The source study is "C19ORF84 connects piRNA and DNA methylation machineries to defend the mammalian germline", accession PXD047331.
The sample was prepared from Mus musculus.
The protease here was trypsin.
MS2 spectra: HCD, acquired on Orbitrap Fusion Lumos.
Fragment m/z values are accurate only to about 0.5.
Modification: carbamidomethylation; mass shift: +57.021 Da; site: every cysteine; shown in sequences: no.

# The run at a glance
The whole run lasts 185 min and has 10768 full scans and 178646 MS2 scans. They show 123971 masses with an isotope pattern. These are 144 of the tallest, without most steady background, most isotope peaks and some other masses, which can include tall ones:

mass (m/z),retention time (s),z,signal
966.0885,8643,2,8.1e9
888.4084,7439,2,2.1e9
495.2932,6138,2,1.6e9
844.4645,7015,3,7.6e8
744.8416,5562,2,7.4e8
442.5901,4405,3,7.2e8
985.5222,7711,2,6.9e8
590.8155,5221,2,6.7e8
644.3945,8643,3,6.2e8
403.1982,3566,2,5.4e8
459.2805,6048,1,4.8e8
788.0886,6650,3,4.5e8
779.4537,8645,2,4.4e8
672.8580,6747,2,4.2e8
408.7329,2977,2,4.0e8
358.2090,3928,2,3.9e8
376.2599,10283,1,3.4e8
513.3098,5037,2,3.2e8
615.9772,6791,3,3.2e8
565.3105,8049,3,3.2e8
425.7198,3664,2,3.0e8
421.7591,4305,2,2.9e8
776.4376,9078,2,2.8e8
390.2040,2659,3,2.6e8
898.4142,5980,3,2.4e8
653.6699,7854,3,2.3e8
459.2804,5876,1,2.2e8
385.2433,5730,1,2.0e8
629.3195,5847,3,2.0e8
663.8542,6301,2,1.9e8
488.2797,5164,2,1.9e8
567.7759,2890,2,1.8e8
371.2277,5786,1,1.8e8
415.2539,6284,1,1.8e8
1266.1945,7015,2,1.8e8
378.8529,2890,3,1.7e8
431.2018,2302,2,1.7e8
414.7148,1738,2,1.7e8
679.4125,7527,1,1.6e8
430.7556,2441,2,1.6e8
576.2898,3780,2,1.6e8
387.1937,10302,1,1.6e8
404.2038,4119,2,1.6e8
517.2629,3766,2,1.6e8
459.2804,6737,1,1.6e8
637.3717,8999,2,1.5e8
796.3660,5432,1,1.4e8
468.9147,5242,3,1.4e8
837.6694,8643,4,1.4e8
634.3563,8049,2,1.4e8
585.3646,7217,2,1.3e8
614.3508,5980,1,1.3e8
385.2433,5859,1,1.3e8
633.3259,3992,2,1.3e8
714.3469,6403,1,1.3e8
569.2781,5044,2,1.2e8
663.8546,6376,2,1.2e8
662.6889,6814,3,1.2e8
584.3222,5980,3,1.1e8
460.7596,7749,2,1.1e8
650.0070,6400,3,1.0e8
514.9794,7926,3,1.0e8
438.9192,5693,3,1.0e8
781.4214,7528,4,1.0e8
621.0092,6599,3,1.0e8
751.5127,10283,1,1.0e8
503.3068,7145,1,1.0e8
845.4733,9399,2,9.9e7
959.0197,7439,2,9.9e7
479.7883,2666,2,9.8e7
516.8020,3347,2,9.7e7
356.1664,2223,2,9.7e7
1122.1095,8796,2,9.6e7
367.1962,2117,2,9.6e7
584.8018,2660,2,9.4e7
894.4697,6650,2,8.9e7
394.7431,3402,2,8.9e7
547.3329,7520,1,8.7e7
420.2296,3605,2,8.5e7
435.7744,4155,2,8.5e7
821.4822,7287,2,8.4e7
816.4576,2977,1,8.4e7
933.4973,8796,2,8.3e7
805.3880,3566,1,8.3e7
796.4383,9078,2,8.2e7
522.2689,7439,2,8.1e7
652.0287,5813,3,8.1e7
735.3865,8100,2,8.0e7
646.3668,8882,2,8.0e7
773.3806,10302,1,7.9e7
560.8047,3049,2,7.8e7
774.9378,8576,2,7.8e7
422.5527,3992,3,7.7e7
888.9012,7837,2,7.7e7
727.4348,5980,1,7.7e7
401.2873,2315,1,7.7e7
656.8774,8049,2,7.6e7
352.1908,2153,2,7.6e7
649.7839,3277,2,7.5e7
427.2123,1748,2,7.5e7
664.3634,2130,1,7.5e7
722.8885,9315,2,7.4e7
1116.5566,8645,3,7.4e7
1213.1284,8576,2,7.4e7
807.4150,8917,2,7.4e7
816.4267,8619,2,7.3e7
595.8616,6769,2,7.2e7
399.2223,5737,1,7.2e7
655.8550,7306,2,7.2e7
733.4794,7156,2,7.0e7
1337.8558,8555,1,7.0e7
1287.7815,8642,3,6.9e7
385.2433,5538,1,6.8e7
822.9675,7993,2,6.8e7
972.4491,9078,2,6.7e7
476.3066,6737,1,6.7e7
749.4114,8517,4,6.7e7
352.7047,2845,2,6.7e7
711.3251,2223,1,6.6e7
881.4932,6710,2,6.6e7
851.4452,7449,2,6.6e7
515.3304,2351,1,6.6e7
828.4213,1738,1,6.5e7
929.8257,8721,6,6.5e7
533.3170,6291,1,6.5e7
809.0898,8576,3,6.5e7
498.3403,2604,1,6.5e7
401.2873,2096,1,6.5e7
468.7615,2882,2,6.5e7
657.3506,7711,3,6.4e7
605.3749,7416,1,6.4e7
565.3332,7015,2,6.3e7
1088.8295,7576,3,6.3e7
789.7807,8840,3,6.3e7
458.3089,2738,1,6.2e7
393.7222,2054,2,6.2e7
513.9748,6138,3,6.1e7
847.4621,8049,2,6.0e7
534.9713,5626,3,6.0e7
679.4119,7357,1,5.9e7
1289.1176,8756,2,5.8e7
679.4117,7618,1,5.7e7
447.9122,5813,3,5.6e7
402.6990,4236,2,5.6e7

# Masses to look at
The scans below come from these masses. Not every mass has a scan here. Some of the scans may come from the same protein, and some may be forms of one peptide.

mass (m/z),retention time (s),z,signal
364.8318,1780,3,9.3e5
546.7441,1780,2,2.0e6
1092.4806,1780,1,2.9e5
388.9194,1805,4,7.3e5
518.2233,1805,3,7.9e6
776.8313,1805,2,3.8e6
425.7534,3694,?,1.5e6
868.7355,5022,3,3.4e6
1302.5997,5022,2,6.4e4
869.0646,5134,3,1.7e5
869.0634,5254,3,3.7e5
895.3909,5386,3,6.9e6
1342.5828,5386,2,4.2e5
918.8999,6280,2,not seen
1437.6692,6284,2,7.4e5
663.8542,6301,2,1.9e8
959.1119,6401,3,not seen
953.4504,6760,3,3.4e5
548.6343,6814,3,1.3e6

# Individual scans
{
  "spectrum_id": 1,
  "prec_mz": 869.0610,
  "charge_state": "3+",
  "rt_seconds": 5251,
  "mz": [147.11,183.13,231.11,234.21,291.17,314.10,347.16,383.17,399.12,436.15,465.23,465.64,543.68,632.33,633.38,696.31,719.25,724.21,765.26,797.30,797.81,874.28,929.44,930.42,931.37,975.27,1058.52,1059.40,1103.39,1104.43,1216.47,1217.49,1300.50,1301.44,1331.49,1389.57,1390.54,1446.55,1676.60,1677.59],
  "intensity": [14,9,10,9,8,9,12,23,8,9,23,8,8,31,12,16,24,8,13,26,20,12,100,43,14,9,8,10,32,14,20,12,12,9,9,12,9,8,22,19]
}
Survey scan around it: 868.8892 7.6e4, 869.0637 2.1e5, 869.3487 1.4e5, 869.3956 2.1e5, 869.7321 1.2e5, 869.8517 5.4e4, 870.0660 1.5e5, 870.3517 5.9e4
Top hit: TEEDRENTQIDDTEPLSPVSN(+0.98)SK (prob. 95%)
Source protein: TP53-binding protein 1 (Tp53bp1, P70399)
Peak annotations:
| m/z | ion |
|---|---|
| 929.44 | y9 |
| 930.42 | y9 isotope |
| 1103.39 | b9 |
| 632.33 | y6 |
| 719.25 | y7 |
| 465.23 | y9^2+ |
| 1676.60 | b14 |
| 1216.47 | b10 |
| 1677.59 | b14 isotope |
| 1104.43 | b9 isotope |
| 147.11 | y1 |
| 765.26 | b13-18^2+ |
| 874.28 | b7 |
| 633.38 | y6 isotope |
| 1389.57 | y13 |
| 1217.49 | b10 isotope |
| 231.11 | b2 |
| 436.15 | y4 |
| 1390.54 | y13 isotope |
| 234.21 | y2 |
| 975.27 | b8 |
| 1331.49 | b11 |
| 1446.55 | b12 |
| 1058.52 | y10 |
| 724.21 | b12^2+ |

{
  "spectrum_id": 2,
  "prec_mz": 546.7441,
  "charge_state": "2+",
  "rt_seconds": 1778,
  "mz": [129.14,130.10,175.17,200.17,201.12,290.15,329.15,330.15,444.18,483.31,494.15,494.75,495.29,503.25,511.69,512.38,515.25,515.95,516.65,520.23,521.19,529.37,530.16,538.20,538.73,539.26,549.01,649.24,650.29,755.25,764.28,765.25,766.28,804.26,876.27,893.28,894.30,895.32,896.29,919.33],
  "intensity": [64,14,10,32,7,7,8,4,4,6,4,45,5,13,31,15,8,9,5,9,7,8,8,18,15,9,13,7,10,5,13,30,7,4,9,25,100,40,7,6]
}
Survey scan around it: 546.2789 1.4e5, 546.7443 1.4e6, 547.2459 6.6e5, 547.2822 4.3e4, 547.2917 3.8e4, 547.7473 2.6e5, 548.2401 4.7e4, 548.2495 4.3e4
Top hit: AKEDETEDR (prob. 99%)
Source protein: TP53-binding protein 1 (Tp53bp1, P70399)
Peak annotations:
| m/z | ion |
|---|---|
| 200.17 | b2 |
| 511.69 | y8^2+ |
| 893.28 | y7 |
| 538.73 | precursor-17^2+ |
| 503.25 | y4-17 |
| 764.28 | y6 |
| 175.17 | y1 |
| 876.27 | y7-17 |
| 520.23 | y4 |
| 329.15 | b3 |
| 290.15 | y2 |
| 649.24 | y5 |
| 444.18 | b4 |

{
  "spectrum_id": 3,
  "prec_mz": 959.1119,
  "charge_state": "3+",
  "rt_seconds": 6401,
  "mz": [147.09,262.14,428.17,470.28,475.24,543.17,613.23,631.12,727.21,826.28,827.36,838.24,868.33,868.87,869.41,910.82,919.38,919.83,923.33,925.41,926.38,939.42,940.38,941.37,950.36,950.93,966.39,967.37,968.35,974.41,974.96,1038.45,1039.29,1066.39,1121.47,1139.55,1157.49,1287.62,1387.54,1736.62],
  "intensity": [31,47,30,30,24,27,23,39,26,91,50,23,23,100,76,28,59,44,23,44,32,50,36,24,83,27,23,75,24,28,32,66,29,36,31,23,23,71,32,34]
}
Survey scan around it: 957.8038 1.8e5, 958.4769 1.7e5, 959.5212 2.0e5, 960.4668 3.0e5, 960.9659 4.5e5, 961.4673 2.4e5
Top hit: LPADSENVLVTPSQDDQVEM(+15.99)SQ(+0.98)NVDK (prob. 75%); alternatively LPADSENVLVTPSQDDQVEM(+15.99)SQN(+0.98)VDK (prob. 15%)
Positional isomers that this scan does not fully resolve.
Source protein: TP53-binding protein 1 (Tp53bp1, P70399)
Peak annotations under the best match:
| m/z | ion |
|---|---|
| 868.87 | y15^2+ |
| 826.28 | b8 |
| 967.37 | y8 |
| 1038.45 | b10 |
| 919.38 | y16^2+ |
| 939.42 | b9 |
| 827.36 | b8 isotope |
| 262.14 | y2 |
| 1066.39 | y9 |
| 940.38 | b9 isotope |
| 1736.62 | y15 |
| 147.09 | y1 |
| 1121.47 | b11-18 |
| 470.28 | b9^2+ |
| 1039.29 | b10 isotope |
| 910.82 | y16-17^2+ or y16-18^2+ |
| 727.21 | b7 |
| 968.35 | y8 isotope |
| 475.24 | y4 |
| 838.24 | y7 |
| 613.23 | b6 |
| 1139.55 | b11 |

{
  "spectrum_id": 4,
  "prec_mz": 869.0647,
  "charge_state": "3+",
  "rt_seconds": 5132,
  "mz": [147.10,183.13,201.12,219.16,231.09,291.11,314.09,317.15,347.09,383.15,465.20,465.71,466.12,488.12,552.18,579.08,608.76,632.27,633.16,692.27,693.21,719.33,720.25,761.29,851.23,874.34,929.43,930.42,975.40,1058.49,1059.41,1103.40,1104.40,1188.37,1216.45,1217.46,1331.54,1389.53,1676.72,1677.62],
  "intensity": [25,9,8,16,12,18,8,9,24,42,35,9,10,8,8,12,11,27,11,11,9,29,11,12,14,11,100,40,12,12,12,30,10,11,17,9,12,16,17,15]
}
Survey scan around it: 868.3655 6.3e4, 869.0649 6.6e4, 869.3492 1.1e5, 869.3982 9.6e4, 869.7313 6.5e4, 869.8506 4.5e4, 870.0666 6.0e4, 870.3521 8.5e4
Same precursor as scan 1, but 2 min earlier. The peaks in common include that scan's b14, y1, y6, y7, y9, y9^2+, y10 and y13.
Top hit: TEEDRENTQIDDTEPLSPVSN(+0.98)SK (prob. 85%)
Source protein: TP53-binding protein 1 (Tp53bp1, P70399)
Peak annotations:
| m/z | ion |
|---|---|
| 929.43 | y9 |
| 930.42 | y9 isotope |
| 465.20 | y9^2+ |
| 1103.40 | b9 |
| 719.33 | y7 |
| 632.27 | y6 |
| 147.10 | y1 |
| 1676.72 | b14 |
| 1216.45 | b10 |
| 1389.53 | y13 |
| 1677.62 | b14 isotope |
| 1331.54 | b11 |
| 1058.49 | y10 |
| 975.40 | b8 |
| 231.09 | b2 |
| 608.76 | b10^2+ |
| 633.16 | y6 isotope |
| 720.25 | y7 isotope |
| 874.34 | b7 |
| 1104.40 | b9 isotope |
| 1217.46 | b10 isotope |
| 317.15 | y6^2+ |
| 552.18 | b9^2+ |
| 488.12 | b8^2+ |

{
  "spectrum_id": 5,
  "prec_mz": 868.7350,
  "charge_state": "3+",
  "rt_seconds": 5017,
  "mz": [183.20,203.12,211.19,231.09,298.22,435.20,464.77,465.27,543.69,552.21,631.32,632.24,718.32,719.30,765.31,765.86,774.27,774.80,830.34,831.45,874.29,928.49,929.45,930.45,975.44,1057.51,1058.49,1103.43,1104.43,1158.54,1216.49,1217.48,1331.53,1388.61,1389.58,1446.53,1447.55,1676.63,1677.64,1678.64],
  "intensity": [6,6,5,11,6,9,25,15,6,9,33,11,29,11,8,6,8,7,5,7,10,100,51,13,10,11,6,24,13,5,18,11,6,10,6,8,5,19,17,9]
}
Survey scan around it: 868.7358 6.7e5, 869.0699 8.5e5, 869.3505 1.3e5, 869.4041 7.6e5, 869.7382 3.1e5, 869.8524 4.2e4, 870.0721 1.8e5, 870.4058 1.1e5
Compared with scan 1, the neutral mass is about 0.98 Da lighter. The peaks in common include scan 1's b7, b8, b9, b10, b11, b12, b14 and y9^2+.
Top hit: TEEDRENTQIDDTEPLSPVSNSK (prob. 99%)
Source protein: TP53-binding protein 1 (Tp53bp1, P70399)
Peak annotations:
| m/z | ion |
|---|---|
| 928.49 | y9 |
| 929.45 | y9 isotope |
| 631.32 | y6 |
| 718.32 | y7 |
| 464.77 | y9^2+ |
| 1103.43 | b9 |
| 1676.63 | b14 |
| 1216.49 | b10 |
| 1677.64 | b14 isotope |
| 1104.43 | b9 isotope |
| 719.30 | y7 isotope |
| 231.09 | b2 |
| 1217.48 | b10 isotope |
| 632.24 | y6 isotope |
| 1057.51 | y10 |
| 874.29 | b7 |
| 975.44 | b8 |
| 1388.61 | y13 |
| 435.20 | y4 |
| 552.21 | b9^2+ |
| 774.27 | b13^2+ |
| 1446.53 | b12 |
| 765.31 | b13-18^2+ |
| 831.45 | y8 |
| 203.12 | a2 |
| 1058.49 | y10 isotope |
| 1389.58 | y13 isotope |
| 1331.53 | b11 |
| 1158.54 | y11 |
| 1447.55 | b12 isotope |

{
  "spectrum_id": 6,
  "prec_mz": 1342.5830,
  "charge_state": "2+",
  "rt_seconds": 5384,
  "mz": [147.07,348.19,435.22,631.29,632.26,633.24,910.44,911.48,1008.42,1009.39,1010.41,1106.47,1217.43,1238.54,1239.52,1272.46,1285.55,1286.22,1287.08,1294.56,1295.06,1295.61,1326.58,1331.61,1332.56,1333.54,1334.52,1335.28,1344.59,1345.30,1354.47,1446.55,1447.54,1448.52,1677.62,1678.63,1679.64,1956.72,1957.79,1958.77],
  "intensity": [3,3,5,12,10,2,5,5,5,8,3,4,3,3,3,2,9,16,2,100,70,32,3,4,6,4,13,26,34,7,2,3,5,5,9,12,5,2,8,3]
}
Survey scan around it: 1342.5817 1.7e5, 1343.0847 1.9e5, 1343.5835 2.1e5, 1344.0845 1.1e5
Relative to scan 5, this peptide measures about 79.97 Da heavier. The peaks in common include that scan's b11, b12 and y4. Moved by the same mass: scan 5's y8 to 911.48, y9 to 1008.42, y11 to 1238.54.
Top hit: TEEDRENTQIDDTEPLS(+79.97)PVSNSK (prob. 85%)
Source protein: TP53-binding protein 1 (Tp53bp1, P70399)
Peak annotations:
| m/z | ion |
|---|---|
| 1334.52 | precursor-17^2+ |
| 631.29 | b5 or y6 |
| 435.22 | y4 |
| 911.48 | y8 |
| 910.44 | y9-98 |
| 1008.42 | y9 |
| 1331.61 | b11 |
| 348.19 | y3 |
| 1446.55 | b12 |
| 1238.54 | y11 |
| 147.07 | y1 |

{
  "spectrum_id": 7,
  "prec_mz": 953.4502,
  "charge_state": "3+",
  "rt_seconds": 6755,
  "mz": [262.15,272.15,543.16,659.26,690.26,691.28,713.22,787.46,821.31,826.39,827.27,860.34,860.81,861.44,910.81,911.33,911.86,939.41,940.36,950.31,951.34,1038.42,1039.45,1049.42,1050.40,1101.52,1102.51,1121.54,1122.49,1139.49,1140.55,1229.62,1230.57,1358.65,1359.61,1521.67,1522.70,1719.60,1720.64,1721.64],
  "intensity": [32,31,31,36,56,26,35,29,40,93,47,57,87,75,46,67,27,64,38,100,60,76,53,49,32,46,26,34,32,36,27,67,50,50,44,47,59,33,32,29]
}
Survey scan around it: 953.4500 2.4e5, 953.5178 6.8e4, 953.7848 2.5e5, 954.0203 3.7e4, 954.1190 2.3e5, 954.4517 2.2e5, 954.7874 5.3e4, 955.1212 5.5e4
Top hit: LPADSENVLVTPSQDDQVEMSQNVDK (prob. 90%)
Source protein: TP53-binding protein 1 (Tp53bp1, P70399)
Peak annotations:
| m/z | ion |
|---|---|
| 950.31 | y8 |
| 826.39 | b8 |
| 860.81 | y15^2+ |
| 1038.42 | b10 |
| 911.33 | y16^2+ |
| 939.41 | b9 |
| 951.34 | y8 isotope |
| 690.26 | y6 |
| 1039.45 | b10 isotope |
| 1049.42 | y9 |
| 827.27 | b8 isotope |
| 821.31 | y7 |
| 940.36 | b9 isotope |
| 1139.49 | b11 |
| 1121.54 | b11-18 |
| 1719.60 | y15 |
| 262.15 | y2 |
| 1050.40 | y9 isotope |
| 1720.64 | y15 isotope |
| 1140.55 | b11 isotope |
| 691.28 | y6 isotope |

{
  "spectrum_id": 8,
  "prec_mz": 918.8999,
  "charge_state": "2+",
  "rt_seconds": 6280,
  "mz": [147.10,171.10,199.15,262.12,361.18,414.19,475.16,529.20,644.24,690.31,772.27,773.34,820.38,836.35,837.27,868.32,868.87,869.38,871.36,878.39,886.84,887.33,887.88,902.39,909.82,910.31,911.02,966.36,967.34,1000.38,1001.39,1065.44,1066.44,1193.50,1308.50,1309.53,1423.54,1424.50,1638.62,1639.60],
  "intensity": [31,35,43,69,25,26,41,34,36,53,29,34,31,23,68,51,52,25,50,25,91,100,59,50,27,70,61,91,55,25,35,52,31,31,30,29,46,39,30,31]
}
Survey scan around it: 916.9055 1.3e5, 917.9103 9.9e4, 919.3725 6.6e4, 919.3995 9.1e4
Top hit: TPSQDDQVEM(+15.99)SQNVDK (prob. 99%)
Source protein: TP53-binding protein 1 (Tp53bp1, P70399)
Peak annotations:
| m/z | ion |
|---|---|
| 966.36 | y8 |
| 262.12 | y2 |
| 837.27 | y7 |
| 967.34 | y8 isotope |
| 690.31 | y6 |
| 1065.44 | y9 |
| 868.87 | y15^2+ |
| 871.36 | b8 |
| 1423.54 | y12 |
| 199.15 | b2 |
| 475.16 | y4 |
| 1424.50 | y12 isotope |
| 644.24 | b6 |
| 171.10 | a2 |
| 529.20 | b5 |
| 147.10 | y1 |
| 1066.44 | y9 isotope |
| 1639.60 | y14 isotope |
| 1193.50 | y10 |
| 1308.50 | y11 |
| 1638.62 | y14 |
| 772.27 | b7 |
| 1309.53 | y11 isotope |
| 909.82 | precursor-18^2+ |
| 414.19 | b4 |
| 361.18 | y3 |
| 1000.38 | b9 |

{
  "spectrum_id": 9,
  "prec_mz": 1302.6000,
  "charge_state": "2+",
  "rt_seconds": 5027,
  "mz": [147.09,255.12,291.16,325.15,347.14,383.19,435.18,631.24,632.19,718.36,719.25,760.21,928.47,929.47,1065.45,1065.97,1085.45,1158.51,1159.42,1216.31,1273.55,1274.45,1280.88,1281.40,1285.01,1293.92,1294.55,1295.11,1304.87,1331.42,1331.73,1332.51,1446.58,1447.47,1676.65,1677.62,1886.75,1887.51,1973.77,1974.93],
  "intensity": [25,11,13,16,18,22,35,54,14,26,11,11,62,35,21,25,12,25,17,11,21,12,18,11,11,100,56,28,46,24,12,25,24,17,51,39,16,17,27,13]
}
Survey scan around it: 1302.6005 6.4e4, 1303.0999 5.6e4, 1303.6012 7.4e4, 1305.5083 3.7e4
The same neutral mass as scan 5, in a different charge state and at about the same time. The peaks in common include that scan's b10, b11, b12, b14, y4, y7, y9 and y11.
Top hit: TEEDRENTQIDDTEPLSPVSNSK (prob. 99%)
Source protein: TP53-binding protein 1 (Tp53bp1, P70399)
Peak annotations:
| m/z | ion |
|---|---|
| 1293.92 | precursor-18^2+ |
| 928.47 | y9 |
| 1294.55 | precursor-17^2+ |
| 631.24 | b5 or y6 |
| 1676.65 | b14 |
| 1677.62 | b14 isotope |
| 929.47 | y9 isotope |
| 435.18 | y4 |
| 1973.77 | b17 |
| 718.36 | y7 |
| 147.09 | y1 |
| 1065.97 | y19^2+ |
| 1158.51 | y11 |
| 1331.42 | b11 |
| 1446.58 | b12 |
| 1273.55 | y12 |
| 1447.47 | b12 isotope |
| 1159.42 | y11 isotope |
| 1886.75 | b16 |
| 1974.93 | b17 isotope |
| 1274.45 | y12 isotope |
| 1085.45 | b9-18 |
| 760.21 | b6 |
| 719.25 | y7 isotope |
| 1216.31 | b10 |

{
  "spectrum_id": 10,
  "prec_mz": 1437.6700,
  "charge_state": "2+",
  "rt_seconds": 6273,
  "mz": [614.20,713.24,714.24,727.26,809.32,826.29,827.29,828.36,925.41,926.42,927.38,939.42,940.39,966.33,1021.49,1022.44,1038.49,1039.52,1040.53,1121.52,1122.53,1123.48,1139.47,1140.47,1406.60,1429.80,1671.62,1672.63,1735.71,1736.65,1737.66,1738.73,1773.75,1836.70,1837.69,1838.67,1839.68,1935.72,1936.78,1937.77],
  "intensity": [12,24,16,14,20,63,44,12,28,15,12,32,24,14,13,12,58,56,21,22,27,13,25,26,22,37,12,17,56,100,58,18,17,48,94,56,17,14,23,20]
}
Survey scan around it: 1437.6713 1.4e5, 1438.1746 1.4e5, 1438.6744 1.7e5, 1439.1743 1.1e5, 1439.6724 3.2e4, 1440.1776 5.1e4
Relative to scan 7, the neutral mass is about 16.00 Da heavier. The peaks in common include that scan's b8, b9, b10 and b11. Moved by the same mass: scan 7's y8 to 966.33, y15 to 1735.71.
Top hit: LPADSENVLVTPSQDDQVEM(+15.99)SQNVDK (prob. 60%)
Source protein: TP53-binding protein 1 (Tp53bp1, P70399), if the peptide is right
Peak annotations:
| m/z | ion |
|---|---|
| 826.29 | b8 |
| 1038.49 | b10 |
| 1735.71 | y15 |
| 1836.70 | y16 |
| 939.42 | b9 |
| 1122.53 | b11-17 |
| 1139.47 | b11 |
| 940.39 | b9 isotope |
| 1406.60 | y12-17 |
| 1121.52 | b11-18 |
| 809.32 | b8-17 |
| 727.26 | b7 |
| 1935.72 | y17 |
| 966.33 | y8 |
| 1021.49 | b10-17 |
| 1123.48 | b11-17 isotope |

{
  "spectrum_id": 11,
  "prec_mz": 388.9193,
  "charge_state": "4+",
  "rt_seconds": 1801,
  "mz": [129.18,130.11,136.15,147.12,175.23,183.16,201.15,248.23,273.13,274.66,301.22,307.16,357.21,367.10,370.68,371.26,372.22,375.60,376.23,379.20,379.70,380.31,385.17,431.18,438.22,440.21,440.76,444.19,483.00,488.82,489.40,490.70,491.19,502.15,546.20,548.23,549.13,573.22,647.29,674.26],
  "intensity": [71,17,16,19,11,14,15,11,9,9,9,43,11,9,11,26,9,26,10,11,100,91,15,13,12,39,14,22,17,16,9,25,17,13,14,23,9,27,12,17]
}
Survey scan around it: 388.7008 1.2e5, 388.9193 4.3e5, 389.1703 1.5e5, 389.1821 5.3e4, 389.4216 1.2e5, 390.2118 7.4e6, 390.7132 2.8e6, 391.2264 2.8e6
Top hit: AKEDETEDRGDCK (prob. 99%)
Source protein: TP53-binding protein 1 (Tp53bp1, P70399)
Peak annotations:
| m/z | ion |
|---|---|
| 129.18 | y1-18 |
| 307.16 | y2 |
| 440.21 | y7^2+ |
| 573.22 | b5 |
| 375.60 | y6^2+ |
| 490.70 | y8^2+ |
| 444.19 | b4 |
| 147.12 | y1 |
| 674.26 | b6 |
| 301.22 | a3 |

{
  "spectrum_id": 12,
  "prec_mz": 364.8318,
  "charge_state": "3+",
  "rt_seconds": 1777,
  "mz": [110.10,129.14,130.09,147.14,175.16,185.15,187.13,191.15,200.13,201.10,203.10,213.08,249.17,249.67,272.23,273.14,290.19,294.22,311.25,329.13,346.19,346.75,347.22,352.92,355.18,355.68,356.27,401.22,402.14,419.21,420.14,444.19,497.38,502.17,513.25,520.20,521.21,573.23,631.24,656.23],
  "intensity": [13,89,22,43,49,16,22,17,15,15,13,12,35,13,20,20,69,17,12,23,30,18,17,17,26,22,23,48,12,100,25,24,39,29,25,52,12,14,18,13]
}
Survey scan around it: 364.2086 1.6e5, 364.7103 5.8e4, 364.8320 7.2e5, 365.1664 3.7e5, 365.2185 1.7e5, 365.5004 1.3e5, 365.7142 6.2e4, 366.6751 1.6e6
Same neutral mass as scan 2, in a different charge state and at about the same time. The peaks in common include scan 2's b2, b4, y1, y2 and y4.
Top hit: AKEDETEDR (prob. 99%)
Source protein: TP53-binding protein 1 (Tp53bp1, P70399)
Peak annotations:
| m/z | ion |
|---|---|
| 419.21 | y3 |
| 290.19 | y2 |
| 520.20 | y4 |
| 175.16 | y1 |
| 401.22 | y3-18 |
| 420.14 | y3 isotope |
| 444.19 | b4 |
| 200.13 | b2 |
| 573.23 | b5 |
| 521.21 | y4 isotope |

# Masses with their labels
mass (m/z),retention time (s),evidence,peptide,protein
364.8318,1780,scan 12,AKEDETEDR,Tp53bp1
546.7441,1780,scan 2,AKEDETEDR,Tp53bp1
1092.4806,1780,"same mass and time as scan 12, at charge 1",AKEDETEDR,Tp53bp1
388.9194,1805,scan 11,AKEDETEDRGDCK,Tp53bp1
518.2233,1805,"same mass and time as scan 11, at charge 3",AKEDETEDRGDCK,Tp53bp1
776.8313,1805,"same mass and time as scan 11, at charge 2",AKEDETEDRGDCK,Tp53bp1
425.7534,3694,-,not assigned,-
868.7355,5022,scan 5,TEEDRENTQIDDTEPLSPVSNSK,Tp53bp1
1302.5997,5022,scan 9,TEEDRENTQIDDTEPLSPVSNSK,Tp53bp1
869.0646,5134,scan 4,TEEDRENTQIDDTEPLSPVSN(+0.98)SK,Tp53bp1
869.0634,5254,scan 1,TEEDRENTQIDDTEPLSPVSN(+0.98)SK,Tp53bp1
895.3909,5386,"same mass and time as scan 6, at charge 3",TEEDRENTQIDDTEPLS(+79.97)PVSNSK,Tp53bp1
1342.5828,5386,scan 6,TEEDRENTQIDDTEPLS(+79.97)PVSNSK,Tp53bp1
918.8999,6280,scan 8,TPSQDDQVEM(+15.99)SQNVDK,Tp53bp1
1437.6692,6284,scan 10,LPADSENVLVTPSQDDQVEM(+15.99)SQNVDK (uncertain),"Tp53bp1, if the peptide is right"
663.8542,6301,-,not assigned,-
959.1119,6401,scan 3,LPADSENVLVTPSQDDQVEM(+15.99)SQ(+0.98)NVDK (site uncertain),Tp53bp1
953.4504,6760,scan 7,LPADSENVLVTPSQDDQVEMSQNVDK,Tp53bp1
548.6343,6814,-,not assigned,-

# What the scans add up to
- Scans 1, 2, 3, 4, 5, 6, 7, 8, 9, 11 and 12: 5 peptides of TP53-binding protein 1 (Tp53bp1, P70399). These scans cover residues 536-597 of its 1969 residues. Scan 10 may belong here too.